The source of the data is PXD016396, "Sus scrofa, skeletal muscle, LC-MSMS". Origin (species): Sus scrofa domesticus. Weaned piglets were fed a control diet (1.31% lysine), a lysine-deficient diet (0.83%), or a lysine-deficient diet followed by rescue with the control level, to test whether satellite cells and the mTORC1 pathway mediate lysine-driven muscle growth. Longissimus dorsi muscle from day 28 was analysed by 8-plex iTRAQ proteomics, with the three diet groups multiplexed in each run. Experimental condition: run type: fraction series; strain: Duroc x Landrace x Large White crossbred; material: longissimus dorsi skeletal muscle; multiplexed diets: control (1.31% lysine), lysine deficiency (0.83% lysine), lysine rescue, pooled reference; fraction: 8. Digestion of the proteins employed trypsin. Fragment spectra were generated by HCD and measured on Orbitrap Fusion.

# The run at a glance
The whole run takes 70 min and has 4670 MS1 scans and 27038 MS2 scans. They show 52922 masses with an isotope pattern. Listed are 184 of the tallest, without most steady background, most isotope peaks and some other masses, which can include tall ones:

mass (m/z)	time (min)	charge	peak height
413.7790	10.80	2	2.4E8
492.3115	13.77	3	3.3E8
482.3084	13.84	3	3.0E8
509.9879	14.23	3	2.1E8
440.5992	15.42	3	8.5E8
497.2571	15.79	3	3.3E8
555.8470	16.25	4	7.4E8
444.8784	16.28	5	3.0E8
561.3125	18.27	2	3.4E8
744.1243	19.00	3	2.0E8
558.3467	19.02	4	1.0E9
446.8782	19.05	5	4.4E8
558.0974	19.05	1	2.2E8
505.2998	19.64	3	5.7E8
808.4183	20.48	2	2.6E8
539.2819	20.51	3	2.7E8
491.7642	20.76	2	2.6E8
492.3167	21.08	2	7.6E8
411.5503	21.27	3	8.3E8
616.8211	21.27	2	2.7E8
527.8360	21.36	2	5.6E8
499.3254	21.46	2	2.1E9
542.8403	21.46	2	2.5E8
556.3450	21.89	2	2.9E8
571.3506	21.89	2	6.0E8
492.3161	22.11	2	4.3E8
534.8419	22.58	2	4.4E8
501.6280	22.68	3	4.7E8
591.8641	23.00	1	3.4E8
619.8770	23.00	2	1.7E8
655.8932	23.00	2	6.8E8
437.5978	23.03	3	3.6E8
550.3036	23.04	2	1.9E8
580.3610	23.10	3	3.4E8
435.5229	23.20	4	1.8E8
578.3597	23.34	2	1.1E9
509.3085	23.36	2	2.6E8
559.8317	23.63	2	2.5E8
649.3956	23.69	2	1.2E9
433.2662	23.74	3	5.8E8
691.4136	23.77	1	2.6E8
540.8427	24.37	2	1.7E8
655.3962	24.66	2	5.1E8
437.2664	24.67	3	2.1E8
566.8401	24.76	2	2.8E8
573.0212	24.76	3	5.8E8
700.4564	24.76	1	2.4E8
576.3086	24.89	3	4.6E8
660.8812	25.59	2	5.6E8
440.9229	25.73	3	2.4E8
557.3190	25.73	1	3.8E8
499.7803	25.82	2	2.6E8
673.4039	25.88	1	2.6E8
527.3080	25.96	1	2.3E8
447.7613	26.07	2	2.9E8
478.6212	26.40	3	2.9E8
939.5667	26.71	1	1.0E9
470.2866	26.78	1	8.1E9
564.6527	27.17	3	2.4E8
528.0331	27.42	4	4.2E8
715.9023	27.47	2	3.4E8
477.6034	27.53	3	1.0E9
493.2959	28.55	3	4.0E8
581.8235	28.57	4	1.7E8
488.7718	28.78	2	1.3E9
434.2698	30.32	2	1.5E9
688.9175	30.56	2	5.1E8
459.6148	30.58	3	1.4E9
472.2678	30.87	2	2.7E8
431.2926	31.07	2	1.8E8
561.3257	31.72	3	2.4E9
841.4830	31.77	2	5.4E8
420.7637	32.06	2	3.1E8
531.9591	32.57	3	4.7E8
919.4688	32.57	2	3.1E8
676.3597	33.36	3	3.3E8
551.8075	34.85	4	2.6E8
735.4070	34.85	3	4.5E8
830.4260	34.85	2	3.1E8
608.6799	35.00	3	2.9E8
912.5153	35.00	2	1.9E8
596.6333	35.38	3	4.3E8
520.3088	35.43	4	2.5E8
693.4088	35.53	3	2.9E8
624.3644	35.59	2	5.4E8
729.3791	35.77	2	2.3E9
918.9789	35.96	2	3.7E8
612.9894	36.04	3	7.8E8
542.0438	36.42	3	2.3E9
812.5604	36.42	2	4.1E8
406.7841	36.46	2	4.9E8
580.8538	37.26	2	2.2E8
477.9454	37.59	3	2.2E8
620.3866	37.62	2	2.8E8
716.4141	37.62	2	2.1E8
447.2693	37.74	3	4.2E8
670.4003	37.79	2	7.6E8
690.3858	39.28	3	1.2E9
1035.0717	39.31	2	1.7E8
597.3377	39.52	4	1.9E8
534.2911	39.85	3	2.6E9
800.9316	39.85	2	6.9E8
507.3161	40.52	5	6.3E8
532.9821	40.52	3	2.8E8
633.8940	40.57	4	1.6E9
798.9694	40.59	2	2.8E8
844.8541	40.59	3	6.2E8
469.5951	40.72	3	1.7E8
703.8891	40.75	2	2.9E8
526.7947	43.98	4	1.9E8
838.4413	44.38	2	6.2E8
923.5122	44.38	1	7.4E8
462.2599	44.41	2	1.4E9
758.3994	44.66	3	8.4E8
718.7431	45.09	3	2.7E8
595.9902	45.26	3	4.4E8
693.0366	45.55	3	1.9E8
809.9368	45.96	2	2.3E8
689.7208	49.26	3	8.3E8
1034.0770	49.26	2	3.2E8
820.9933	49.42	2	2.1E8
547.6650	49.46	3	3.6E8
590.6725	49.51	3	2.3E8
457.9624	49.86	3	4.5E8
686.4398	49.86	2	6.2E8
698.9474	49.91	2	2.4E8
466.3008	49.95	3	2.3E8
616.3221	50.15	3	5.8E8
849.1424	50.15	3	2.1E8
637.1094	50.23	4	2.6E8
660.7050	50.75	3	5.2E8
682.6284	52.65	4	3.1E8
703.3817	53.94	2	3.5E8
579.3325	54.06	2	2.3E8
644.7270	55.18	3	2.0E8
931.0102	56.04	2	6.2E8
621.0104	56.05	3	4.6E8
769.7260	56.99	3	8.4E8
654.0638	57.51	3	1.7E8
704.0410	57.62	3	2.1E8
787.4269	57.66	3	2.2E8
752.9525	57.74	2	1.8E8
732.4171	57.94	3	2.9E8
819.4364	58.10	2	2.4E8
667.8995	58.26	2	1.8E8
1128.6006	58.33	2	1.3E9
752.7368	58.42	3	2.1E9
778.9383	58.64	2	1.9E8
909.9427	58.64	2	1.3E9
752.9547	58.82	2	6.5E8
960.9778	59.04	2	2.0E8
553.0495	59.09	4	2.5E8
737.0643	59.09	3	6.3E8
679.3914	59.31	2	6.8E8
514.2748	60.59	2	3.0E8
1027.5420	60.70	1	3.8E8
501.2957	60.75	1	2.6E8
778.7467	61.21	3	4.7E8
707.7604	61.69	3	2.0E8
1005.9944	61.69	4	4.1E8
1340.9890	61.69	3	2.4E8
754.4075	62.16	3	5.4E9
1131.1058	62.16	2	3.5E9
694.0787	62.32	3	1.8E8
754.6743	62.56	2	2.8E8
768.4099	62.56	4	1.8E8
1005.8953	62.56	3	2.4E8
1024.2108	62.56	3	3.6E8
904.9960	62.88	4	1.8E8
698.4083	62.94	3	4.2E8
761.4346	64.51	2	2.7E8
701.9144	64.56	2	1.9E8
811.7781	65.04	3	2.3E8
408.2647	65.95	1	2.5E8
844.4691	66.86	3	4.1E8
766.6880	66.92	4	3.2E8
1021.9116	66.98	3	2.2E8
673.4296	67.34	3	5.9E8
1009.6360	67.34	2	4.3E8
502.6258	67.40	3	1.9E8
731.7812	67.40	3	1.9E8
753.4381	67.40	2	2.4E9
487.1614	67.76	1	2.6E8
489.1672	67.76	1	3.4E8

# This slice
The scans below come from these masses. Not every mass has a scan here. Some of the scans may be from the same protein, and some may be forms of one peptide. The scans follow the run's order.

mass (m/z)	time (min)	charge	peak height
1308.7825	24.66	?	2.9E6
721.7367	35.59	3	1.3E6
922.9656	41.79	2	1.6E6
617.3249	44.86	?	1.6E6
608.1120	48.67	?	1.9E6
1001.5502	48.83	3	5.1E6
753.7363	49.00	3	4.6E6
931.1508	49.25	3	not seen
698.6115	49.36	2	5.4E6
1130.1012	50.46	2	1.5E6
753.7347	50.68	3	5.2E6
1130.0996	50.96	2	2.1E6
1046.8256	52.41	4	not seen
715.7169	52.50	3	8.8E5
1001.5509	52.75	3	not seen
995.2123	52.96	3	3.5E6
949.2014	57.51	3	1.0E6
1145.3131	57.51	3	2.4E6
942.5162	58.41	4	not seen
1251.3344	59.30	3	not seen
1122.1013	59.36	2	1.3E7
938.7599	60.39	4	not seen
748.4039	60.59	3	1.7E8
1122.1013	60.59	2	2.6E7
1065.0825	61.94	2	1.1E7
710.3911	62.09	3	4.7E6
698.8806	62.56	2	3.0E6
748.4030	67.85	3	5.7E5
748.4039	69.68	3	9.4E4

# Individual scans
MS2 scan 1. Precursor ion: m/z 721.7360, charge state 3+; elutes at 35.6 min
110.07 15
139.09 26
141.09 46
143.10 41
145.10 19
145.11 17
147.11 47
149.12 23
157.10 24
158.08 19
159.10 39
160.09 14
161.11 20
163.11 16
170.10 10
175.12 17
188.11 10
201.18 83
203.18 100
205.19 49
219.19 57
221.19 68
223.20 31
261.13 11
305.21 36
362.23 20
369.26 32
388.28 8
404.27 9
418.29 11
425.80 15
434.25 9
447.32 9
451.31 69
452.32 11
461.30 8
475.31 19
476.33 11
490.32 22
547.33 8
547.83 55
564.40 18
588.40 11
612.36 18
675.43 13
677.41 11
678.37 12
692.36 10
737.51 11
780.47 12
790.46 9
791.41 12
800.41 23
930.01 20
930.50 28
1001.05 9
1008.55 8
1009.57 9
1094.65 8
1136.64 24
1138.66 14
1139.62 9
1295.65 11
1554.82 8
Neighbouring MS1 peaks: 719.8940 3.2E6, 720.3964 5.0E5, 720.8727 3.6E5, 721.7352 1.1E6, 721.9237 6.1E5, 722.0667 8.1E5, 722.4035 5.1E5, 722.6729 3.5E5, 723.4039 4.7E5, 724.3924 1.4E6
Annotation:
m/z 369.26: b(1)++
m/z 425.80: b(2)++
m/z 451.31: y(1)+
m/z 490.32: b(3)++
m/z 547.83: b(4)++
m/z 564.40: y(2)+
m/z 612.36: b(5)++
m/z 675.43: y(3)-H2O+
m/z 692.36: b(6)++
m/z 737.51: b(1)+
m/z 780.47: y(4)+
m/z 791.41: b(8)-H2O++
m/z 800.41: b(8)++
m/z 1094.65: b(4)+
Candidate: (+304.21)-K(+304.21)LEDEC(+57.02)SELK(+304.21), probability 0.99
Source protein: Myosin-1 (MYH1, Q9TV61) (or a close relative)

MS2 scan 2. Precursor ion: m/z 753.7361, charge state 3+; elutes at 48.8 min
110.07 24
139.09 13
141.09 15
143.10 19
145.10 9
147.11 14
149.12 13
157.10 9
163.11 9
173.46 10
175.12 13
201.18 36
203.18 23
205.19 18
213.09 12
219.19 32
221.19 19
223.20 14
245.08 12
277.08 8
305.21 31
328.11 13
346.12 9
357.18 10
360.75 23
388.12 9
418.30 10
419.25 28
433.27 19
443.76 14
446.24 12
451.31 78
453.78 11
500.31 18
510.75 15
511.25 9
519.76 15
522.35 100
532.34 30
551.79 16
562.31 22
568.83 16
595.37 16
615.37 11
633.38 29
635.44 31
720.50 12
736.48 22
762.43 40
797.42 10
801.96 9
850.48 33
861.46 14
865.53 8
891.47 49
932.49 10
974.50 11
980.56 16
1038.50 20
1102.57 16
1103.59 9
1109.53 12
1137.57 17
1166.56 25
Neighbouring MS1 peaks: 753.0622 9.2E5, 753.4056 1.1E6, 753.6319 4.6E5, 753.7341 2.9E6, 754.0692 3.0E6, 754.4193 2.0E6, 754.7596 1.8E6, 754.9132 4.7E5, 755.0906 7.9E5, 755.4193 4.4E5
Annotation:
m/z 245.08: int. DE
m/z 277.08: int. EM(+15.99)
m/z 328.11: int. DET-H2O
m/z 346.12: int. DET
m/z 419.25: b(1)+
m/z 433.27: y(5)++
m/z 451.31: y(1)+
m/z 522.35: y(2)+
m/z 532.34: b(2)+
m/z 615.37: b(3)-H2O+
m/z 633.38: b(3)+
m/z 635.44: y(3)+
m/z 736.48: y(4)+
m/z 762.43: b(4)+
m/z 865.53: y(5)+
m/z 891.47: b(5)+
m/z 974.50: b(6)-CH4SO+
m/z 980.56: y(6)+
m/z 1038.50: b(6)+
m/z 1102.57: b(8)-CH4SO+
m/z 1109.53: b(7)+
m/z 1166.56: b(8)+
Candidate: (+304.21)-NLTEEM(+15.99)AGLDETIAK(+304.21), probability 0.99
Source protein: Myosin-1 (MYH1, Q9TV61) (or a close relative)

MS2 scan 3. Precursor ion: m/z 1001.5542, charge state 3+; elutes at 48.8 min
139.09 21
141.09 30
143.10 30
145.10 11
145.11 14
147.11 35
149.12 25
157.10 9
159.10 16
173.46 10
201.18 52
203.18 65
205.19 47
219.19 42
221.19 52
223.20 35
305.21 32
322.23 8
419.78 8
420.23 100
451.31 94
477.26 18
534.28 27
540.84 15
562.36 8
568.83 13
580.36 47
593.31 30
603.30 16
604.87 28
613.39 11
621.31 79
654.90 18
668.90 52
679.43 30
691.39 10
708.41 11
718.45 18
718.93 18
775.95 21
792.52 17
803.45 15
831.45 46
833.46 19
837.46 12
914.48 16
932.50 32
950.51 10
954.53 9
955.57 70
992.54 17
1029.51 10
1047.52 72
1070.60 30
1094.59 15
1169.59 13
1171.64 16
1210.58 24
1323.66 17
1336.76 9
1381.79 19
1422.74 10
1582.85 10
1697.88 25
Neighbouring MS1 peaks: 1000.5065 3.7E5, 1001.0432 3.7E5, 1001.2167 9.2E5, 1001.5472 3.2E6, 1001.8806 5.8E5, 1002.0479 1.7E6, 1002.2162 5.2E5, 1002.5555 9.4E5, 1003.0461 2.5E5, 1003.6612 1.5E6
Annotation:
m/z 419.78: b(2)++
m/z 451.31: y(1)+
m/z 540.84: b(4)++
m/z 580.36: y(2)+
m/z 604.87: b(5)++
m/z 668.90: b(6)++
m/z 691.39: y(3)-NH3+
m/z 708.41: y(3)+
m/z 718.45: b(7)++
m/z 775.95: b(8)++
m/z 833.46: b(9)++
m/z 837.46: y(4)+
m/z 954.53: b(11)++
m/z 1094.59: y(7)+
Candidate: (+304.21)-TK(+304.21)LEQQVDDLEGSLEQEK(+304.21) isolated at M+1, probability 0.99
Source protein: Myosin-1 (MYH1, Q9TV61) (or a close relative)

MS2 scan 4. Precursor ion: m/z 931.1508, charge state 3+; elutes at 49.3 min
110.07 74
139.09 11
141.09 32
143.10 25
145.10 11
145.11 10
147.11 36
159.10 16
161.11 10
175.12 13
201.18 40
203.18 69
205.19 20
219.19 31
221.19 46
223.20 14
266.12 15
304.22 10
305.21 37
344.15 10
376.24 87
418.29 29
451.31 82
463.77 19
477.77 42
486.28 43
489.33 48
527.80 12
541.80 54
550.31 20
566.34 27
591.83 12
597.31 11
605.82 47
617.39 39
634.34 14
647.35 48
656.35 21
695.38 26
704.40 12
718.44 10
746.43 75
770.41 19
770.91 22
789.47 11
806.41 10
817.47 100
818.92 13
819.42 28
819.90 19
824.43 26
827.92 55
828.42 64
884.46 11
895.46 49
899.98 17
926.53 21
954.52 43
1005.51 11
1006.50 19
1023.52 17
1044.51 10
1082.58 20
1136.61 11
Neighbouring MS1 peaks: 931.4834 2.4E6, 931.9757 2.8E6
Annotation:
m/z 110.07: Imm-H
m/z 266.12: int. HQ
m/z 344.15: int. LDD
m/z 376.24: b(1)+
m/z 451.31: y(1)+
m/z 477.77: b(6)++
m/z 489.33: b(2)+
m/z 541.80: b(7)++
m/z 566.34: y(2)+
m/z 597.31: b(8)-NH3++
m/z 605.82: b(8)++
m/z 617.39: b(3)+
m/z 647.35: b(9)-H2O++
m/z 656.35: b(9)++
m/z 695.38: y(3)+
m/z 718.44: a(4)+
m/z 746.43: b(4)+
m/z 770.41: b(11)++
m/z 770.91: b(11)++ isotope
m/z 789.47: a(5)+
m/z 806.41: y(4)-H2O+
m/z 817.47: b(5)+
m/z 824.43: y(4)+
m/z 827.92: b(12)++
m/z 828.42: b(12)++ isotope
m/z 884.46: b(13)++
m/z 895.46: y(5)+
m/z 926.53: a(6)+
m/z 954.52: b(6)+
m/z 1005.51: y(6)-H2O+
m/z 1006.50: y(6)-NH3+
m/z 1023.52: y(6)+
m/z 1082.58: b(7)+
m/z 1136.61: y(7)+
Candidate: (+304.21)-ALQEAHQQTLDDLQAEEDK(+304.21) isolated at M+1, probability 0.99
Source protein: Myosin-1 (MYH1, Q9TV61) (or a close relative)

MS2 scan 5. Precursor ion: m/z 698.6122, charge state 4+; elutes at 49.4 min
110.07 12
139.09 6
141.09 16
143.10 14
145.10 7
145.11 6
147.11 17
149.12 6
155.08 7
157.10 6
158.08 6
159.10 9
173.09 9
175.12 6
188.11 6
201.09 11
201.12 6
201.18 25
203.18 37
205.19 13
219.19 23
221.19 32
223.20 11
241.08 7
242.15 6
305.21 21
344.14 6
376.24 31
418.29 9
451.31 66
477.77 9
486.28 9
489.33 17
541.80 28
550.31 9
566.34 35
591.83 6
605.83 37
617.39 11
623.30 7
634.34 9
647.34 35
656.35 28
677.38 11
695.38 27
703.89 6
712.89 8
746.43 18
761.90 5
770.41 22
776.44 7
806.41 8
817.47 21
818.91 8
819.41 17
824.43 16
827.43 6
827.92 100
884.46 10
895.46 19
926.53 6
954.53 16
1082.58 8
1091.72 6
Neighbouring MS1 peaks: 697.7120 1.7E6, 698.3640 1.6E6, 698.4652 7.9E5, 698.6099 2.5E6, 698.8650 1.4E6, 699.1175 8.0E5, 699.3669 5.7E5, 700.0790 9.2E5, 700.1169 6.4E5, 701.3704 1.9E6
Annotation:
m/z 110.07: Imm-H
m/z 173.09: int. EA-CO
m/z 201.09: int. EA
m/z 242.15: int. LQ
m/z 344.14: int. LDD
m/z 376.24: b(1)+
m/z 451.31: y(1)+
m/z 477.77: b(6)++
m/z 489.33: b(2)+
m/z 541.80: b(7)++
m/z 566.34: y(2)+
m/z 605.83: b(8)++
m/z 617.39: b(3)+
m/z 647.34: b(9)-H2O++
m/z 656.35: b(9)++
m/z 677.38: y(3)-H2O+
m/z 695.38: y(3)+
m/z 703.89: b(10)-H2O++
m/z 712.89: b(10)++
m/z 746.43: b(4)+
m/z 770.41: b(11)++
m/z 806.41: y(4)-H2O+
m/z 817.47: b(5)+
m/z 818.91: b(12)-H2O++
m/z 819.41: b(12)-NH3++
m/z 824.43: y(4)+
m/z 827.92: b(12)++
m/z 884.46: b(13)++
m/z 895.46: y(5)+
m/z 926.53: a(6)+
m/z 954.53: b(6)+
m/z 1082.58: b(7)+
Candidate: (+304.21)-ALQEAHQQTLDDLQAEEDK(+304.21) isolated at M+1, probability 0.98
Source protein: Myosin-1 (MYH1, Q9TV61) (or a close relative)

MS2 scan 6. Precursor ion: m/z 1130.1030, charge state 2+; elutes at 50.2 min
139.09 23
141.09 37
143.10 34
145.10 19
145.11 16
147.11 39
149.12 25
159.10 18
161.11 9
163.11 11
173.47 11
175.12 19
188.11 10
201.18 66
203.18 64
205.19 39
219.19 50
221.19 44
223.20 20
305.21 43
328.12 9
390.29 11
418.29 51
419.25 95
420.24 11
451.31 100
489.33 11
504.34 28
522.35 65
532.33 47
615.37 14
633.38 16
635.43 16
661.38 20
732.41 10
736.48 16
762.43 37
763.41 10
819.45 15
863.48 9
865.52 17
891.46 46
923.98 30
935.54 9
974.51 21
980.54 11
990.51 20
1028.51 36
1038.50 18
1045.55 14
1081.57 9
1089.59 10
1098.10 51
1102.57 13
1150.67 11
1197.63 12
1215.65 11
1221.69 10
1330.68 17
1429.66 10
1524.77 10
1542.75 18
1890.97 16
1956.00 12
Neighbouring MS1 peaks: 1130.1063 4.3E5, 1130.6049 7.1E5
The same neutral mass as scan 2, at another charge. Shared peaks include scan 2's b(5)+, b(6)+, y(1)+, y(2)+, y(3)+, y(4)+, y(5)+ and y(6)+.
Annotation:
m/z 305.21: tag ion
m/z 419.25: b(1)+
m/z 451.31: y(1)+
m/z 504.34: a(2)+
m/z 522.35: y(2)+
m/z 532.33: b(2)+
m/z 615.37: b(3)-H2O+
m/z 633.38: b(3)+
m/z 635.43: y(3)+
m/z 736.48: y(4)+
m/z 762.43: b(4)+
m/z 865.52: y(5)+
m/z 891.46: b(5)+
m/z 980.54: y(6)+
m/z 1038.50: b(6)+
m/z 1098.10: parent-CH4SO++
m/z 1150.67: y(8)+
m/z 1221.69: y(9)+
Candidate: (+304.21)-NLTEEM(+15.99)AGLDETIAK(+304.21), probability 0.99
Source protein: Myosin-1 (MYH1, Q9TV61) (or a close relative)

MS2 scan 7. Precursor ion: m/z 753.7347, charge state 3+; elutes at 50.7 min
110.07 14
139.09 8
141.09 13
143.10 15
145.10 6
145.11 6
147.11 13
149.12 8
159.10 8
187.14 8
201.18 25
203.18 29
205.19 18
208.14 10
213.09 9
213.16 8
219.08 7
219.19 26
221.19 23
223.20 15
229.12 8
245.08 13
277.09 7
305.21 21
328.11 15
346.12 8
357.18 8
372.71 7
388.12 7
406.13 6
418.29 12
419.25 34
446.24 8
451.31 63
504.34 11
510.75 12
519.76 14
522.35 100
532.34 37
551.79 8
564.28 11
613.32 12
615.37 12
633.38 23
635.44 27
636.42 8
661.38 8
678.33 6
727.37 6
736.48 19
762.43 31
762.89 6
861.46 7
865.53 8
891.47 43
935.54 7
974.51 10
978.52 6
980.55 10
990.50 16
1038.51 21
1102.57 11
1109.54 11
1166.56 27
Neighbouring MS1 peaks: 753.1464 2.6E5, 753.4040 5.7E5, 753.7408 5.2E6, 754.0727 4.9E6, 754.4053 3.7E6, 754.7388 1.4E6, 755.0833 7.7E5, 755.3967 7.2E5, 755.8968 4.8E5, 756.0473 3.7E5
The same precursor as scan 2, but 2 min later. Recurring here: scan 2's b(7)+, b(8)+, y(1)+, y(2)+, y(3)+, y(4)+, y(5)+ and y(6)+.
Annotation:
m/z 219.08: int. M(+15.99)A
m/z 229.12: int. LD
m/z 245.08: int. DE
m/z 277.09: int. EM(+15.99)
m/z 328.11: int. DET-H2O
m/z 346.12: int. DET
m/z 357.18: int. AGLD
m/z 388.12: int. EEM(+15.99)-H2O
m/z 406.13: int. EEM(+15.99)
m/z 419.25: b(1)+
m/z 451.31: y(1)+
m/z 504.34: a(2)+
m/z 522.35: y(2)+
m/z 532.34: b(2)+
m/z 615.37: b(3)-H2O+
m/z 633.38: b(3)+
m/z 635.44: y(3)+
m/z 736.48: y(4)+
m/z 762.43: b(4)+
m/z 865.53: y(5)+
m/z 891.47: b(5)+
m/z 974.51: b(6)-CH4SO+
m/z 980.55: y(6)+
m/z 1038.51: b(6)+
m/z 1102.57: b(8)-CH4SO+
m/z 1109.54: b(7)+
m/z 1166.56: b(8)+
Candidate: (+304.21)-NLTEEM(+15.99)AGLDETIAK(+304.21), probability 0.99
Source protein: Myosin-1 (MYH1, Q9TV61) (or a close relative)

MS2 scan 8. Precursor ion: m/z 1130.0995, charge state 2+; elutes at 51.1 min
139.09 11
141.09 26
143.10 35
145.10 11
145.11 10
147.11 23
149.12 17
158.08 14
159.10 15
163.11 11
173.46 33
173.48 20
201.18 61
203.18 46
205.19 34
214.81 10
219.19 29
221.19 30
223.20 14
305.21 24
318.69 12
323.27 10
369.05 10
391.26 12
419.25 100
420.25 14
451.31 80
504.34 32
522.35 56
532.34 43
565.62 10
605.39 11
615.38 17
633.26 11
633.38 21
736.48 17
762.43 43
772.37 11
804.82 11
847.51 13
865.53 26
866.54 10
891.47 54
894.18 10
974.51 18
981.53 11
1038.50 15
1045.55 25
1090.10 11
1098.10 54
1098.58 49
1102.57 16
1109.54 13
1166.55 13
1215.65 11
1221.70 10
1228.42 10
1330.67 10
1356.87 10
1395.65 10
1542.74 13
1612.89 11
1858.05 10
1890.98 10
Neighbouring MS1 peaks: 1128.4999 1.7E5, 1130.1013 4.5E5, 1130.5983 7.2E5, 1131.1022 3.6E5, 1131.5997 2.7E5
Same neutral mass as scan 2, in a different charge state, but 2 min later. Shared peaks include that scan's b(5)+, b(6)+, b(7)+, b(8)+, y(1)+, y(2)+, y(4)+ and y(5)+.
Annotation:
m/z 305.21: tag ion
m/z 391.26: a(1)+
m/z 419.25: b(1)+
m/z 451.31: y(1)+
m/z 504.34: a(2)+
m/z 522.35: y(2)+
m/z 532.34: b(2)+
m/z 605.39: a(3)+
m/z 615.38: b(3)-H2O+
m/z 633.38: b(3)+
m/z 736.48: y(4)+
m/z 762.43: b(4)+
m/z 847.51: y(5)-H2O+
m/z 865.53: y(5)+
m/z 891.47: b(5)+
m/z 1038.50: b(6)+
m/z 1098.10: parent-CH4SO++
m/z 1109.54: b(7)+
m/z 1166.55: b(8)+
m/z 1221.70: y(9)+
m/z 1330.67: b(10)-CH4SO+
Candidate: (+304.21)-NLTEEM(+15.99)AGLDETIAK(+304.21), probability 0.99
Source protein: Myosin-1 (MYH1, Q9TV61) (or a close relative)

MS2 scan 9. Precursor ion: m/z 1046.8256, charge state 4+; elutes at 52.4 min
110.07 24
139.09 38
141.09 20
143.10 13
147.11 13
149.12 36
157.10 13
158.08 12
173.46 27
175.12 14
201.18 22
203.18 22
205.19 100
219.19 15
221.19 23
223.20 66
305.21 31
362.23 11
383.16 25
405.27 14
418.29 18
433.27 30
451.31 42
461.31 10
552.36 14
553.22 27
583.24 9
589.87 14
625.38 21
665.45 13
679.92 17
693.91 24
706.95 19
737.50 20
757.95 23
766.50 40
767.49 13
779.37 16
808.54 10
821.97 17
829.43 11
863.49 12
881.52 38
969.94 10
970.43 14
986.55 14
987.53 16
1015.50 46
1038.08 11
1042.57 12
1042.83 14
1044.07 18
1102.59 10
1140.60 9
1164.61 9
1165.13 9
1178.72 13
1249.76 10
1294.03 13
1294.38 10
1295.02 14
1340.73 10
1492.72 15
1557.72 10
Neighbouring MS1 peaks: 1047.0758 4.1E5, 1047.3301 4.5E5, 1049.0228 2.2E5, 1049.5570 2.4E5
Annotation:
m/z 110.07: Imm-H
m/z 451.31: y(1)+
m/z 461.31: b(3)++
m/z 552.36: y(2)+
m/z 589.87: b(5)++
m/z 625.38: b(6)++
m/z 665.45: y(3)+
m/z 693.91: b(7)++
m/z 706.95: y(7)++
m/z 737.50: b(1)+
m/z 757.95: b(8)++
m/z 766.50: y(4)+
m/z 808.54: b(2)+
m/z 821.97: b(9)++
m/z 863.49: b(10)-H2O++
m/z 881.52: y(5)+
m/z 986.55: b(12)++
m/z 1042.57: parent-NH3++++
m/z 1042.83: parent-NH3++++ isotope
m/z 1044.07: b(13)++
m/z 1164.61: y(15)++
m/z 1178.72: b(5)+
m/z 1249.76: b(6)+
Candidate: (+304.21)-K(+304.21)ALQEAHQQTLDDLQAEEDK(+304.21)VN(+0.98)TLTK(+304.21), probability 0.95
Source protein: Myosin-1 (MYH1, Q9TV61) (or a close relative)

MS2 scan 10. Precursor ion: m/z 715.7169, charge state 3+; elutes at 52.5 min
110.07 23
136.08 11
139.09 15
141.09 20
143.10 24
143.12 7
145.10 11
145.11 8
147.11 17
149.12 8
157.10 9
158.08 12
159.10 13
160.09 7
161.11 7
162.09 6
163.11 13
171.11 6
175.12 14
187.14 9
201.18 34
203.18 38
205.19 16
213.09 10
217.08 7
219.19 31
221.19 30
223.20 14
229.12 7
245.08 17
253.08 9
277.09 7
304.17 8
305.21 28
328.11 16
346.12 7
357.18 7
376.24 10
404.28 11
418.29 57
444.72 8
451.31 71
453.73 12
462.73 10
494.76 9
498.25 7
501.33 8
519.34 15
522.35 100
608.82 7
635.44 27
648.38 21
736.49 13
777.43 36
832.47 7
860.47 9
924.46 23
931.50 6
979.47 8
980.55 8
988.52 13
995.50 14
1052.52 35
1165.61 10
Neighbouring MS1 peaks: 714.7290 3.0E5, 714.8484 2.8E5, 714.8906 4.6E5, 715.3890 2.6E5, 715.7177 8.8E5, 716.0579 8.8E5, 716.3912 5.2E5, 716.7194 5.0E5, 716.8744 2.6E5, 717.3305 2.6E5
Compared with scan 7, this peptide measures about 114.05 Da lighter. Recurring here: scan 7's y(1)+, y(2)+, y(3)+, y(4)+ and y(6)+. Moved by the same mass: scan 7's b(2)+ to 418.29 (b(1)+ here), b(3)+ to 519.34 (b(2)+ here), b(4)+ to 648.38 (b(3)+ here), b(5)+ to 777.43 (b(4)+ here), b(6)+ to 924.46 (b(5)+ here).
Annotation:
m/z 143.12: int. GL-CO
m/z 171.11: int. GL
m/z 217.08: int. DE-CO
m/z 229.12: int. LD
m/z 245.08: int. DE
m/z 277.09: int. EM(+15.99)
m/z 328.11: int. DET-H2O
m/z 346.12: int. DET
m/z 357.18: int. AGLD
m/z 418.29: b(1)+
m/z 451.31: y(1)+
m/z 501.33: b(2)-H2O+
m/z 519.34: b(2)+
m/z 522.35: y(2)+
m/z 635.44: y(3)+
m/z 648.38: b(3)+
m/z 736.49: y(4)+
m/z 777.43: b(4)+
m/z 860.47: b(5)-CH4SO+
m/z 924.46: b(5)+
m/z 931.50: b(6)-CH4SO+
m/z 980.55: y(6)+
m/z 988.52: b(7)-CH4SO+
m/z 995.50: b(6)+
m/z 1052.52: b(7)+
m/z 1165.61: b(8)+
Candidate: (+304.21)-LTEEM(+15.99)AGLDETIAK(+304.21), probability 0.99
Source protein: Myosin-1 (MYH1, Q9TV61) (or a close relative)

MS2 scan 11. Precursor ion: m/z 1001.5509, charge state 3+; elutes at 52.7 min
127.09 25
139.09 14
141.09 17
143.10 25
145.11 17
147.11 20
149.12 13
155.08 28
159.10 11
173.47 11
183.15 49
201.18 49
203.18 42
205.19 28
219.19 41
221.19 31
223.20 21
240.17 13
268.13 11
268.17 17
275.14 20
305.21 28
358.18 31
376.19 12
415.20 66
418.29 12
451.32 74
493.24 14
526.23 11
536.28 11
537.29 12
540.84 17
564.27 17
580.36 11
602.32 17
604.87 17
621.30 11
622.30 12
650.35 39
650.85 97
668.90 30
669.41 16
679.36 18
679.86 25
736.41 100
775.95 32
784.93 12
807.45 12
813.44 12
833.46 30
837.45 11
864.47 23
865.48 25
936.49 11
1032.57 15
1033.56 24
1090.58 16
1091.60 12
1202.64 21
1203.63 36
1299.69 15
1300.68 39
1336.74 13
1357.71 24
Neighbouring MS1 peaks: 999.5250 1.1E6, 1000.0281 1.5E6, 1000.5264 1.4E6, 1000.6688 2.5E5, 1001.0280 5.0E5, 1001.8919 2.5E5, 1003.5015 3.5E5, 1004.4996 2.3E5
Annotation:
m/z 305.21: tag ion
m/z 451.32: y(1)+
m/z 540.84: b(4)++
m/z 580.36: y(2)+
m/z 604.87: b(5)++
m/z 668.90: b(6)++
m/z 775.95: b(8)++
m/z 833.46: b(9)++
m/z 837.45: y(4)+
m/z 1202.64: b(16)-H2O++
Candidate: (+304.21)-TK(+304.21)LEQQVDDLEGSLEQEK(+304.21) isolated at M+1, probability 0.90
Source protein: Myosin-1 (MYH1, Q9TV61) (or a close relative)

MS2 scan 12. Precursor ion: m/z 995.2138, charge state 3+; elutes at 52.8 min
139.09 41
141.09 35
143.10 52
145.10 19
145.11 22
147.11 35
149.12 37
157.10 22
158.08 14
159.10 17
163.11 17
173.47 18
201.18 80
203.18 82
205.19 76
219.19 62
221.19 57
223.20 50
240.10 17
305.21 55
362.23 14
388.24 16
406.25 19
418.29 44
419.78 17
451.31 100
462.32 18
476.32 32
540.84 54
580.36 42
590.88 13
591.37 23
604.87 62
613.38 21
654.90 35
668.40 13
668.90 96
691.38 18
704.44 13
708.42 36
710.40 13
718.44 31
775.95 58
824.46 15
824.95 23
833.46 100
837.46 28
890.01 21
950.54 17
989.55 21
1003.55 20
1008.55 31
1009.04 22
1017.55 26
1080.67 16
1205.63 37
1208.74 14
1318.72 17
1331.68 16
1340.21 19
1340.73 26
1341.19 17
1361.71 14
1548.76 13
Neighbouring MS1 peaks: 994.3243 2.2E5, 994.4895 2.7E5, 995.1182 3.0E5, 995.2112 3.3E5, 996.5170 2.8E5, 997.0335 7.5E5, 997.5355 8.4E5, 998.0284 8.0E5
Annotation:
m/z 406.25: b(1)+
m/z 419.78: b(2)++
m/z 451.31: y(1)+
m/z 476.32: b(3)++
m/z 540.84: b(4)++
m/z 580.36: y(2)+
m/z 604.87: b(5)++
m/z 668.90: b(6)++
m/z 691.38: y(3)-NH3+
m/z 708.42: y(3)+
m/z 718.44: b(7)++
m/z 775.95: b(8)++
m/z 824.46: b(9)-H2O++
m/z 824.95: b(9)-NH3++
m/z 833.46: b(9)++
m/z 837.46: y(4)+
m/z 890.01: b(10)++
m/z 950.54: y(5)+
m/z 989.55: parent-NH3+++
m/z 1008.55: b(13)-H2O++
m/z 1009.04: b(13)-NH3++
m/z 1017.55: b(13)++
m/z 1080.67: b(4)+
m/z 1205.63: y(8)+
m/z 1208.74: b(5)+
m/z 1318.72: y(9)+
m/z 1548.76: y(11)+
Candidate: (+304.21)-TK(+304.21)LEQQVDDLEGS(-18.01)LEQEK(+304.21), probability 0.45; or (+304.21)-TK(+304.21)LEQQVDDLE(-18.01)GSLEQEK(+304.21), probability 0.40
The doubt is over which residue is modified.
Source protein: Myosin-1 (MYH1, Q9TV61) (or a close relative)

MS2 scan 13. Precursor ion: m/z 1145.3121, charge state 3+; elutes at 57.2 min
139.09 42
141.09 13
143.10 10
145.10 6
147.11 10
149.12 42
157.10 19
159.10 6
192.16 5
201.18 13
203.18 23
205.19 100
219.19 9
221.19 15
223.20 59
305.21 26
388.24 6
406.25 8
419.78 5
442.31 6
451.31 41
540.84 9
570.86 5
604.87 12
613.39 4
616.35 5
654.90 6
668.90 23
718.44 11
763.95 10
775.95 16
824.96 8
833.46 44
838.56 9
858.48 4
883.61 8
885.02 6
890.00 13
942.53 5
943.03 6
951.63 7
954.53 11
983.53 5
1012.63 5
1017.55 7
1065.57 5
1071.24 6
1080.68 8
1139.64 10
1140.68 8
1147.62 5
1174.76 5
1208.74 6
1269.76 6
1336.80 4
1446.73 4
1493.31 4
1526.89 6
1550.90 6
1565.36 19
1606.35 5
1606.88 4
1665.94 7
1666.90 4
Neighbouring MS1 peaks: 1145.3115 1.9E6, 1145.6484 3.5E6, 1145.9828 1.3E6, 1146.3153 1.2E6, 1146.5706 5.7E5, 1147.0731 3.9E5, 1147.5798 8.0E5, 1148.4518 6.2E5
Annotation:
m/z 406.25: b(1)+
m/z 419.78: b(2)++
m/z 442.31: y(2)++
m/z 451.31: y(1)+
m/z 540.84: b(4)++
m/z 570.86: y(4)++
m/z 604.87: b(5)++
m/z 668.90: b(6)++
m/z 718.44: b(7)++
m/z 763.95: y(8)++
m/z 775.95: b(8)++
m/z 824.96: b(9)-NH3++
m/z 833.46: b(9)++
m/z 838.56: b(2)+
m/z 883.61: y(2)+
m/z 885.02: y(10)++
m/z 890.00: b(10)++
m/z 942.53: y(11)++
m/z 943.03: y(11)++ isotope
m/z 951.63: b(3)+
m/z 954.53: b(11)++
m/z 1017.55: b(13)-H2O++
m/z 1080.68: b(4)+
m/z 1139.64: parent-NH3+++
m/z 1147.62: b(15)++
m/z 1208.74: b(5)+
m/z 1269.76: y(5)+
m/z 1336.80: b(6)+
m/z 1526.89: y(8)+
m/z 1550.90: b(8)+
m/z 1665.94: b(9)+
Candidate: (+304.21)-TK(+304.21)LEQQVDDLEGSLEQEK(+304.21)K(+304.21), probability 0.99
Source protein: Myosin-1 (MYH1, Q9TV61) (or a close relative)

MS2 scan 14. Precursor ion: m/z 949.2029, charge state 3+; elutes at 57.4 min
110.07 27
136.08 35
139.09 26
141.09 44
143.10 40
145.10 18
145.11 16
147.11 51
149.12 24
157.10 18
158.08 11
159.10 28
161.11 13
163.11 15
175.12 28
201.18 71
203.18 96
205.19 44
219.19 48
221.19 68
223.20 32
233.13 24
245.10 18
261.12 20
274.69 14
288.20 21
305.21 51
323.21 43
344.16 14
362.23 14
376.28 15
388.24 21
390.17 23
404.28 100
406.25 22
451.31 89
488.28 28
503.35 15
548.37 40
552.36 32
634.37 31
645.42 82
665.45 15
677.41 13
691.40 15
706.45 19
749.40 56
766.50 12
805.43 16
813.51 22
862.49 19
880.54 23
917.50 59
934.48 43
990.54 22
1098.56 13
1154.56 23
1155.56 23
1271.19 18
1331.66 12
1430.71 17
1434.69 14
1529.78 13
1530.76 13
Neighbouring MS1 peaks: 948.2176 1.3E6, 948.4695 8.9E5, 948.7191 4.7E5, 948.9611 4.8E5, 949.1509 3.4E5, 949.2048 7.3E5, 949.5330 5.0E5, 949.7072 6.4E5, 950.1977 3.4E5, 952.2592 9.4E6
Compared with scan 9, this peptide measures about 1338.69 Da lighter. The peaks in common include that scan's y(1)+, y(2)+, y(3)+ and y(4)+.
Annotation:
m/z 406.25: b(1)+
m/z 451.31: y(1)+
m/z 552.36: y(2)+
m/z 634.37: b(3)+
m/z 665.45: y(3)+
m/z 706.45: y(7)++
m/z 749.40: b(4)+
m/z 766.50: y(4)+
m/z 862.49: b(5)+
m/z 880.54: y(5)+
m/z 990.54: b(6)+
m/z 1434.69: b(10)+
Candidate: (+304.21)-TLDDLQAEEDK(+304.21)VNTLTK(+304.21), probability 0.99
Source protein: Myosin-1 (MYH1, Q9TV61) (or a close relative)

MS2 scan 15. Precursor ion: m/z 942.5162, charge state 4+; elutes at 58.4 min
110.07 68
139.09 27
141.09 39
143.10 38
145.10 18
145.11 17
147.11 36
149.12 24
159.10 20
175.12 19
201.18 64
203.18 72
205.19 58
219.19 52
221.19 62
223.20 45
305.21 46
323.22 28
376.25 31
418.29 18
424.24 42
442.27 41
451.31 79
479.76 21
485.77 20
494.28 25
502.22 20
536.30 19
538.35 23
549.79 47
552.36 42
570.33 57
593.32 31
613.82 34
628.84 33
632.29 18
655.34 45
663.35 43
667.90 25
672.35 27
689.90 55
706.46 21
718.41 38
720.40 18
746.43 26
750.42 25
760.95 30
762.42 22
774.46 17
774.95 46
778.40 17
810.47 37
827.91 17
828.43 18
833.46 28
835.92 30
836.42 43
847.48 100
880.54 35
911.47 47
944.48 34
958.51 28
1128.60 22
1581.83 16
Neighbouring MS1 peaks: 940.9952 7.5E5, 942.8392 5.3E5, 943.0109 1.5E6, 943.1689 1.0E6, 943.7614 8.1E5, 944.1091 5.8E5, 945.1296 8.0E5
Annotation: none made
Candidate: no reliable match

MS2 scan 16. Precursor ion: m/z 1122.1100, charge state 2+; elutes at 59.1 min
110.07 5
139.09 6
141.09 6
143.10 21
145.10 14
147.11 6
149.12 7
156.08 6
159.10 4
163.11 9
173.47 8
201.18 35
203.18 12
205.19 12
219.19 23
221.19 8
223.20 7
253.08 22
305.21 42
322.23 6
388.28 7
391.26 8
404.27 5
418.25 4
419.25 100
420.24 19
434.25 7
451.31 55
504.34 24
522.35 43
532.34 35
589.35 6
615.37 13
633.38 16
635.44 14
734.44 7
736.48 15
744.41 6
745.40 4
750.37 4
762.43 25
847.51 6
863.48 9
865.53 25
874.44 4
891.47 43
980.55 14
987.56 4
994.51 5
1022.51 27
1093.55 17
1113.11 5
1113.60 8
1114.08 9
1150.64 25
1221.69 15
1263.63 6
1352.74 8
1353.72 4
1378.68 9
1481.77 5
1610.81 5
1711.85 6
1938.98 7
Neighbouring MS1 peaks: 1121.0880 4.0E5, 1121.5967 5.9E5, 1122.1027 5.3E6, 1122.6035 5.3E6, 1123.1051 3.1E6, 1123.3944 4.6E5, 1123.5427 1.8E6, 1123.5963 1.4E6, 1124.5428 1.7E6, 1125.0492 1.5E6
Compared with scan 7, this peptide measures about 15.98 Da lighter. The peaks in common include that scan's b(4)+, b(5)+, y(1)+, y(2)+, y(3)+, y(4)+, y(5)+ and y(6)+. Moved by the same mass: that scan's b(6)+ to 1022.51, b(7)+ to 1093.55.
Annotation:
m/z 305.21: tag ion
m/z 391.26: a(1)+
m/z 419.25: b(1)+
m/z 451.31: y(1)+
m/z 504.34: a(2)+
m/z 522.35: y(2)+
m/z 532.34: b(2)+
m/z 615.37: b(3)-H2O+
m/z 633.38: b(3)+
m/z 635.44: y(3)+
m/z 736.48: y(4)+
m/z 744.41: b(4)-H2O+
m/z 745.40: b(4)-NH3+
m/z 762.43: b(4)+
m/z 847.51: y(5)-H2O+
m/z 865.53: y(5)+
m/z 874.44: b(5)-NH3+
m/z 891.47: b(5)+
m/z 980.55: y(6)+
m/z 994.51: a(6)+
m/z 1022.51: b(6)+
m/z 1093.55: b(7)+
m/z 1113.11: parent-H2O++
m/z 1113.60: parent-NH3++
m/z 1150.64: y(8)+
m/z 1221.69: y(9)+
m/z 1263.63: b(9)+
m/z 1352.74: y(10)+
m/z 1378.68: b(10)+
m/z 1481.77: y(11)+
m/z 1610.81: y(12)+
m/z 1711.85: y(13)+
Candidate: (+304.21)-NLTEEMAGLDETIAK(+304.21), probability 0.99
Source protein: Myosin-1 (MYH1, Q9TV61) (or a close relative)

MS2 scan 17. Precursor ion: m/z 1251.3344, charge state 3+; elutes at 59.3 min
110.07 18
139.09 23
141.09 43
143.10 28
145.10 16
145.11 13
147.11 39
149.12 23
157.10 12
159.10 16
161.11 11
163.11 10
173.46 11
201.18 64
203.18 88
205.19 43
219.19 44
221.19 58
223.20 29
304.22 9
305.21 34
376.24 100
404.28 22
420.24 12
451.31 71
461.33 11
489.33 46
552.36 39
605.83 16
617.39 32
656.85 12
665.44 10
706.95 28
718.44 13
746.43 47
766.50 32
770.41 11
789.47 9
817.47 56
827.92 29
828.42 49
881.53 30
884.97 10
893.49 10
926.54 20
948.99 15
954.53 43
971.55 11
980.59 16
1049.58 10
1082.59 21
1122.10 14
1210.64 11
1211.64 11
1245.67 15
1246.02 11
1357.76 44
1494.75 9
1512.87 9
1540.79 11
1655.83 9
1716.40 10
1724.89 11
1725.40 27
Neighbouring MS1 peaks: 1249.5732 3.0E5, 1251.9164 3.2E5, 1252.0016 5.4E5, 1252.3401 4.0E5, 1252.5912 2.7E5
Against scan 9, this peptide measures about 432.29 Da lighter. Shared peaks include scan 9's y(1)+, y(2)+, y(3)+, y(4)+, y(5)+ and y(7)++. Shifted by that mass, divided by the ion's charge: scan 9's b(2)+ to 376.24 (b(1)+ here), b(5)+ to 746.43 (b(4)+ here), b(6)+ to 817.47 (b(5)+ here), b(9)++ to 605.83 (b(8)++ here), b(12)++ to 770.41 (b(11)++ here).
Annotation:
m/z 110.07: Imm-H
m/z 376.24: b(1)+
m/z 451.31: y(1)+
m/z 461.33: a(2)+
m/z 489.33: b(2)+
m/z 552.36: y(2)+
m/z 605.83: b(8)++
m/z 617.39: b(3)+
m/z 665.44: y(3)+
m/z 706.95: y(7)++
m/z 746.43: b(4)+
m/z 766.50: y(4)+
m/z 770.41: b(11)++
m/z 789.47: a(5)+
m/z 817.47: b(5)+
m/z 827.92: b(12)++
m/z 828.42: b(12)++ isotope
m/z 881.53: y(5)+
m/z 893.49: y(10)++
m/z 926.54: a(6)+
m/z 954.53: b(6)+
m/z 980.59: y(6)+
m/z 1049.58: y(13)++
m/z 1082.59: b(7)+
m/z 1210.64: b(8)+
m/z 1211.64: b(8)+ isotope
m/z 1245.67: parent-NH3+++
m/z 1494.75: y(21)-H2O++
Candidate: (+304.21)-ALQEAHQQTLDDLQAEEDK(+304.21)VN(+0.98)TLTK(+304.21), probability 0.98
Source protein: Myosin-1 (MYH1, Q9TV61) (or a close relative)

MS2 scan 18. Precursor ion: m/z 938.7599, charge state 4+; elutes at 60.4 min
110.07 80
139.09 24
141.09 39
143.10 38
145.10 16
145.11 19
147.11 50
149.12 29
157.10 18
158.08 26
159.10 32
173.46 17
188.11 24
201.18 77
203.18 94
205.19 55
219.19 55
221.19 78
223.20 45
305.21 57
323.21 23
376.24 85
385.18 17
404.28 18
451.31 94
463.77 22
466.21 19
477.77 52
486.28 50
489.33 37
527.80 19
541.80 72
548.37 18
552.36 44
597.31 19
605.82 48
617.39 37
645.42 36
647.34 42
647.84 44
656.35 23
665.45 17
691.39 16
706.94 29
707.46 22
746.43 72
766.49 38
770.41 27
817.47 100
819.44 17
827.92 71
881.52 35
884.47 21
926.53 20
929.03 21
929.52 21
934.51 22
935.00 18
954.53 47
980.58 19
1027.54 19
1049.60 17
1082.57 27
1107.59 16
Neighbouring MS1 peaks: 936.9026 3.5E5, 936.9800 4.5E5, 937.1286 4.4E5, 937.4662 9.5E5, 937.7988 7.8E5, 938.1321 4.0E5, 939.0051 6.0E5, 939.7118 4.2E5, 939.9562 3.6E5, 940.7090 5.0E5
The same neutral mass as scan 17, in a different charge state. Recurring here: that scan's y(1)+, y(2)+, y(3)+, y(4)+, y(5)+, y(6)+, y(7)++ and y(13)++.
Annotation:
m/z 110.07: Imm-H
m/z 376.24: b(1)+
m/z 451.31: y(1)+
m/z 477.77: b(6)++
m/z 489.33: b(2)+
m/z 541.80: b(7)++
m/z 552.36: y(2)+
m/z 597.31: b(8)-NH3++
m/z 605.82: b(8)++
m/z 617.39: b(3)+
m/z 647.34: b(9)-H2O++
m/z 647.84: b(9)-NH3++
m/z 656.35: b(9)++
m/z 665.45: y(3)+
m/z 706.94: y(7)++
m/z 746.43: b(4)+
m/z 766.49: y(4)+
m/z 770.41: b(11)++
m/z 817.47: b(5)+
m/z 827.92: b(12)++
m/z 881.52: y(5)+
m/z 884.47: b(13)++
m/z 926.53: a(6)+
m/z 929.03: y(11)++
m/z 934.51: parent-NH3++++
m/z 954.53: b(6)+
m/z 980.58: y(6)+
m/z 1049.60: y(13)++
m/z 1082.57: b(7)+
Candidate: (+304.21)-ALQEAHQQTLDDLQAEEDK(+304.21)VN(+0.98)TLTK(+304.21), probability 0.99
Source protein: Myosin-1 (MYH1, Q9TV61) (or a close relative)

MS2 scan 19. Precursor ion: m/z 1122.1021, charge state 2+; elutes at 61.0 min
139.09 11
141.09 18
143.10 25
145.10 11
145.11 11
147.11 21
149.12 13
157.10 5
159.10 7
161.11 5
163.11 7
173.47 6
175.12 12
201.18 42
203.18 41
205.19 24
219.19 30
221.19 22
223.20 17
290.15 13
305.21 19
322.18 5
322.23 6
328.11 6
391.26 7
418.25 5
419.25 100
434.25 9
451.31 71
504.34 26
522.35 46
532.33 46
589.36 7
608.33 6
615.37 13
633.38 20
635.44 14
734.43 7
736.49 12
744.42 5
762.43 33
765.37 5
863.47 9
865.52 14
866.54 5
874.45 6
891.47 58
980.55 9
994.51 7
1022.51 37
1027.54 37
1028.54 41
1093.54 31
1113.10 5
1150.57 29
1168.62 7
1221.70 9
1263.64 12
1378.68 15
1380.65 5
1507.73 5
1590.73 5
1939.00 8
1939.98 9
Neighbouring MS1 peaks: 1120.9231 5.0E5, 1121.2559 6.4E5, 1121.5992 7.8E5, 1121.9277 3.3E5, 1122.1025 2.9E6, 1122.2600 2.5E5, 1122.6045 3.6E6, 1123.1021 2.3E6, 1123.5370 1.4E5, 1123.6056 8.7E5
Same precursor as scan 16, but 2 min later. The peaks in common include scan 16's b(10)+, y(1)+, y(2)+, y(3)+, y(4)+, y(5)+, y(6)+ and y(9)+.
Annotation:
m/z 391.26: a(1)+
m/z 419.25: b(1)+
m/z 451.31: y(1)+
m/z 504.34: a(2)+
m/z 522.35: y(2)+
m/z 532.33: b(2)+
m/z 615.37: b(3)-H2O+
m/z 633.38: b(3)+
m/z 635.44: y(3)+
m/z 734.43: a(4)+
m/z 736.49: y(4)+
m/z 744.42: b(4)-H2O+
m/z 762.43: b(4)+
m/z 863.47: a(5)+
m/z 865.52: y(5)+
m/z 874.45: b(5)-NH3+
m/z 891.47: b(5)+
m/z 980.55: y(6)+
m/z 994.51: a(6)+
m/z 1022.51: b(6)+
m/z 1093.54: b(7)+
m/z 1113.10: parent-H2O++
m/z 1150.57: b(8)+
m/z 1221.70: y(9)+
m/z 1263.64: b(9)+
m/z 1378.68: b(10)+
m/z 1507.73: b(11)+
m/z 1590.73: b(12)-H2O+
Candidate: (+304.21)-NLTEEMAGLDETIAK(+304.21), probability 0.99
Source protein: Myosin-1 (MYH1, Q9TV61) (or a close relative)

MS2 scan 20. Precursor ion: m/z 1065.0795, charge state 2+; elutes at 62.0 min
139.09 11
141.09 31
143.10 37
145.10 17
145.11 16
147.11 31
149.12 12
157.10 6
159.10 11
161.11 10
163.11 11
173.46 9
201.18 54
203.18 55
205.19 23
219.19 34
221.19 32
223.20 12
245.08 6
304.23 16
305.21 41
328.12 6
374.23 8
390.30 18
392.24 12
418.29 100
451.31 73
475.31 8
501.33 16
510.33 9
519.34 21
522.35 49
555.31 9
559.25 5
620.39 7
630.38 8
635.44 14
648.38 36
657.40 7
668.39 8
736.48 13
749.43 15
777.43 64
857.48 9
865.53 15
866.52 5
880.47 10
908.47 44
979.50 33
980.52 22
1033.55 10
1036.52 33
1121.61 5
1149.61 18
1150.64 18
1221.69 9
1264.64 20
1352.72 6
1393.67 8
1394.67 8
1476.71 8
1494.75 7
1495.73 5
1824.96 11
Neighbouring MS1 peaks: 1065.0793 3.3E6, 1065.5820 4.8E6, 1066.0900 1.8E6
Against scan 10, the neutral mass is about 15.98 Da lighter. Shared peaks include that scan's b(1)+, b(2)+, b(3)+, b(4)+, y(1)+, y(2)+, y(3)+ and y(4)+. Shifted by that mass: that scan's b(5)+ to 908.47, b(6)+ to 979.50, b(7)+ to 1036.52, b(8)+ to 1149.61.
Annotation:
m/z 245.08: int. DE
m/z 390.30: a(1)+
m/z 418.29: b(1)+
m/z 451.31: y(1)+
m/z 501.33: b(2)-H2O+
m/z 519.34: b(2)+
m/z 522.35: y(2)+
m/z 620.39: a(3)+
m/z 630.38: b(3)-H2O+
m/z 635.44: y(3)+
m/z 648.38: b(3)+
m/z 736.48: y(4)+
m/z 749.43: a(4)+
m/z 777.43: b(4)+
m/z 865.53: y(5)+
m/z 880.47: a(5)+
m/z 908.47: b(5)+
m/z 979.50: b(6)+
m/z 1036.52: b(7)+
m/z 1121.61: a(8)+
m/z 1149.61: b(8)+
m/z 1150.64: y(8)+
m/z 1221.69: y(9)+
m/z 1264.64: b(9)+
m/z 1352.72: y(10)+
m/z 1393.67: b(10)+
m/z 1394.67: b(10)+ isotope
m/z 1476.71: b(11)-H2O+
m/z 1494.75: b(11)+
Candidate: (+304.21)-LTEEMAGLDETIAK(+304.21), probability 0.99
Source protein: Myosin-1 (MYH1, Q9TV61) (or a close relative)

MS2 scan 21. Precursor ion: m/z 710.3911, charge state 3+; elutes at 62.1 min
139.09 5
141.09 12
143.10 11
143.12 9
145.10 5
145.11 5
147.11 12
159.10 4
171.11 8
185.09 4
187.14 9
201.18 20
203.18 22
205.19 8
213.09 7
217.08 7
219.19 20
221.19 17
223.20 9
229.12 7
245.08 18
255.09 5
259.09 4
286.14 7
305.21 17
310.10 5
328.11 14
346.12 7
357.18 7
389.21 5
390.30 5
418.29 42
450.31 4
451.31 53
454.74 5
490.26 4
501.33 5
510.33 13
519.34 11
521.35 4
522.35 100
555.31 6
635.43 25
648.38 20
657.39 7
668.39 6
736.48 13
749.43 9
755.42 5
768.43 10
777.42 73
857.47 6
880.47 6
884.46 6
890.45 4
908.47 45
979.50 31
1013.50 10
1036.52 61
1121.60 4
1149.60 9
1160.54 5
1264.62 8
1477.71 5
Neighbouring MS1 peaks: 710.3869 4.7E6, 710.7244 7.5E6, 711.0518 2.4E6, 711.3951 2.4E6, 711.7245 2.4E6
Same neutral mass as scan 20, at another charge and at about the same time. Shared peaks include that scan's b(6)+, b(7)+, b(8)+, b(9)+, y(1)+, y(2)+, y(3)+ and y(4)+.
Annotation:
m/z 143.12: int. GL-CO
m/z 171.11: int. GL
m/z 217.08: int. DE-CO
m/z 229.12: int. LD
m/z 245.08: int. DE
m/z 259.09: int. EE
m/z 286.14: int. GLD
m/z 305.21: tag ion
m/z 328.11: int. DET-H2O
m/z 346.12: int. DET
m/z 390.30: a(1)+
m/z 418.29: b(1)+
m/z 451.31: y(1)+
m/z 501.33: b(2)-H2O+
m/z 519.34: b(2)+
m/z 522.35: y(2)+
m/z 635.43: y(3)+
m/z 648.38: b(3)+
m/z 736.48: y(4)+
m/z 749.43: a(4)+
m/z 777.42: b(4)+
m/z 880.47: a(5)+
m/z 890.45: b(5)-H2O+
m/z 908.47: b(5)+
m/z 979.50: b(6)+
m/z 1036.52: b(7)+
m/z 1149.60: b(8)+
m/z 1264.62: b(9)+
Candidate: (+304.21)-LTEEMAGLDETIAK(+304.21), probability 0.99
Source protein: Myosin-1 (MYH1, Q9TV61) (or a close relative)

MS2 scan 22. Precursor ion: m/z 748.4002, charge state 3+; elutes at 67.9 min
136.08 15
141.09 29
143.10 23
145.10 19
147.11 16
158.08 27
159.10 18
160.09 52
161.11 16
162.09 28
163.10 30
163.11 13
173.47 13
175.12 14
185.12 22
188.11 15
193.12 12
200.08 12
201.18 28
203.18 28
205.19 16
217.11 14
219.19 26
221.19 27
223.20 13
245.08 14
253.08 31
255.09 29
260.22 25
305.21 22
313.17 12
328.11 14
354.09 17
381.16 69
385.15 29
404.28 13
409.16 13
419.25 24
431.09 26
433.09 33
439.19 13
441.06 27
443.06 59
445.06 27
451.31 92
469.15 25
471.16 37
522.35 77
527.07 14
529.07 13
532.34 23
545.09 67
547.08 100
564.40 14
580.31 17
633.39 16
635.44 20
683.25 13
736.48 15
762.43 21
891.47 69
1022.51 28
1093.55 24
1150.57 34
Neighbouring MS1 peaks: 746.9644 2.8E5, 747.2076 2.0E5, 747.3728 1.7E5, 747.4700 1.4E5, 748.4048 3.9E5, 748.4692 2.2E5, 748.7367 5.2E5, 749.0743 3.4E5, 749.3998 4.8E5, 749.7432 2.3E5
Same neutral mass as scan 19, at another charge, but 7 min later. The peaks in common include scan 19's b(5)+, b(6)+, b(7)+, b(8)+, y(1)+, y(2)+, y(3)+ and y(4)+.
Annotation:
m/z 419.25: b(1)+
m/z 451.31: y(1)+
m/z 522.35: y(2)+
m/z 532.34: b(2)+
m/z 633.39: b(3)+
m/z 635.44: y(3)+
m/z 736.48: y(4)+
m/z 762.43: b(4)+
m/z 891.47: b(5)+
m/z 1022.51: b(6)+
m/z 1093.55: b(7)+
m/z 1150.57: b(8)+
Candidate: (+304.21)-NLTEEMAGLDETIAK(+304.21), probability 0.99
Source protein: Myosin-1 (MYH1, Q9TV61) (or a close relative)

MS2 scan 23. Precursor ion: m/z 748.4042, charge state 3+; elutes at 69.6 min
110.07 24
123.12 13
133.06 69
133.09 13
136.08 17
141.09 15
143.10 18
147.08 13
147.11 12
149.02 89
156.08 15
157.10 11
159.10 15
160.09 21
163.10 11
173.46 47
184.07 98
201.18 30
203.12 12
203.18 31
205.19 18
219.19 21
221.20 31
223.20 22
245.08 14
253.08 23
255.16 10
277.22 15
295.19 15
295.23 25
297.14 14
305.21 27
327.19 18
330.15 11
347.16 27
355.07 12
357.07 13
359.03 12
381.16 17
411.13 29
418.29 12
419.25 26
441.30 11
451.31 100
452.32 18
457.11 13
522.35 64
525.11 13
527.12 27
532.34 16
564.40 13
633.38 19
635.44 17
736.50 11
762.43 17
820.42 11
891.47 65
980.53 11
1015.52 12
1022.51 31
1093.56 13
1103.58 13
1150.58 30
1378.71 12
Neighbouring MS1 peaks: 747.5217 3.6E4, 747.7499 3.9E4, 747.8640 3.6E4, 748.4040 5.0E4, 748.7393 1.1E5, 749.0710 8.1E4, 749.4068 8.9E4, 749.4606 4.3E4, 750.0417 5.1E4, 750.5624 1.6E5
The same neutral mass as scan 19, in a different charge state, but 9 min later. Recurring here: that scan's b(6)+, b(7)+, b(8)+, b(10)+, y(1)+, y(2)+, y(3)+ and y(4)+.
Annotation:
m/z 305.21: tag ion
m/z 419.25: b(1)+
m/z 451.31: y(1)+
m/z 522.35: y(2)+
m/z 532.34: b(2)+
m/z 633.38: b(3)+
m/z 635.44: y(3)+
m/z 736.50: y(4)+
m/z 762.43: b(4)+
m/z 891.47: b(5)+
m/z 1022.51: b(6)+
m/z 1093.56: b(7)+
m/z 1150.58: b(8)+
m/z 1378.71: b(10)+
Candidate: (+304.21)-NLTEEMAGLDETIAK(+304.21), probability 0.99
Source protein: Myosin-1 (MYH1, Q9TV61) (or a close relative)

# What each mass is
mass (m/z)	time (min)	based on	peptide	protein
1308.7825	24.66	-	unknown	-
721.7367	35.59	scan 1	(+304.21)-K(+304.21)LEDEC(+57.02)SELK(+304.21)	MYH1 (or a close relative)
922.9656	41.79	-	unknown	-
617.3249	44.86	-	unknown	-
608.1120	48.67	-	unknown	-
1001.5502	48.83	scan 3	(+304.21)-TK(+304.21)LEQQVDDLEGSLEQEK(+304.21) isolated at M+1	MYH1 (or a close relative)
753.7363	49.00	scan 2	(+304.21)-NLTEEM(+15.99)AGLDETIAK(+304.21)	MYH1 (or a close relative)
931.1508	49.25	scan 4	(+304.21)-ALQEAHQQTLDDLQAEEDK(+304.21) isolated at M+1	MYH1 (or a close relative)
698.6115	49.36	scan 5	(+304.21)-ALQEAHQQTLDDLQAEEDK(+304.21) isolated at M+1	MYH1 (or a close relative)
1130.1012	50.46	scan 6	(+304.21)-NLTEEM(+15.99)AGLDETIAK(+304.21)	MYH1 (or a close relative)
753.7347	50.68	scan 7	(+304.21)-NLTEEM(+15.99)AGLDETIAK(+304.21)	MYH1 (or a close relative)
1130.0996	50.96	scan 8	(+304.21)-NLTEEM(+15.99)AGLDETIAK(+304.21)	MYH1 (or a close relative)
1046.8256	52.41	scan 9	(+304.21)-K(+304.21)ALQEAHQQTLDDLQAEEDK(+304.21)VN(+0.98)TLTK(+304.21)	MYH1 (or a close relative)
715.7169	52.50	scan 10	(+304.21)-LTEEM(+15.99)AGLDETIAK(+304.21)	MYH1 (or a close relative)
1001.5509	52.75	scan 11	(+304.21)-TK(+304.21)LEQQVDDLEGSLEQEK(+304.21) isolated at M+1	MYH1 (or a close relative)
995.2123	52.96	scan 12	(+304.21)-TK(+304.21)LEQQVDDLEGS(-18.01)LEQEK(+304.21) (site uncertain)	MYH1 (or a close relative)
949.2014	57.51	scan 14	(+304.21)-TLDDLQAEEDK(+304.21)VNTLTK(+304.21)	MYH1 (or a close relative)
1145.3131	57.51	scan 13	(+304.21)-TK(+304.21)LEQQVDDLEGSLEQEK(+304.21)K(+304.21)	MYH1 (or a close relative)
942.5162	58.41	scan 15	unknown	-
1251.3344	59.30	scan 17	(+304.21)-ALQEAHQQTLDDLQAEEDK(+304.21)VN(+0.98)TLTK(+304.21)	MYH1 (or a close relative)
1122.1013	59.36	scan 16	(+304.21)-NLTEEMAGLDETIAK(+304.21)	MYH1 (or a close relative)
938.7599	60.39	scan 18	(+304.21)-ALQEAHQQTLDDLQAEEDK(+304.21)VN(+0.98)TLTK(+304.21)	MYH1 (or a close relative)
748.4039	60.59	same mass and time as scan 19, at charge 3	(+304.21)-NLTEEMAGLDETIAK(+304.21)	MYH1 (or a close relative)
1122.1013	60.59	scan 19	(+304.21)-NLTEEMAGLDETIAK(+304.21)	MYH1 (or a close relative)
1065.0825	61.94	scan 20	(+304.21)-LTEEMAGLDETIAK(+304.21)	MYH1 (or a close relative)
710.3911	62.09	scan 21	(+304.21)-LTEEMAGLDETIAK(+304.21)	MYH1 (or a close relative)
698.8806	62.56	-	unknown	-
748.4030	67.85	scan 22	(+304.21)-NLTEEMAGLDETIAK(+304.21)	MYH1 (or a close relative)
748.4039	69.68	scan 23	(+304.21)-NLTEEMAGLDETIAK(+304.21)	MYH1 (or a close relative)

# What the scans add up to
- Scans 1, 2, 3, 4, 5, 6, 7, 8, 9, 10, 11, 12, 13, 14, 16, 17, 18, 19, 20, 21, 22 and 23: 9 peptides of Myosin-1 (MYH1, Q9TV61). These scans cover residues 946-955, 981-995, 1001-1026 and 1029-1047 of its 1939 residues. Each could also come from a close relative.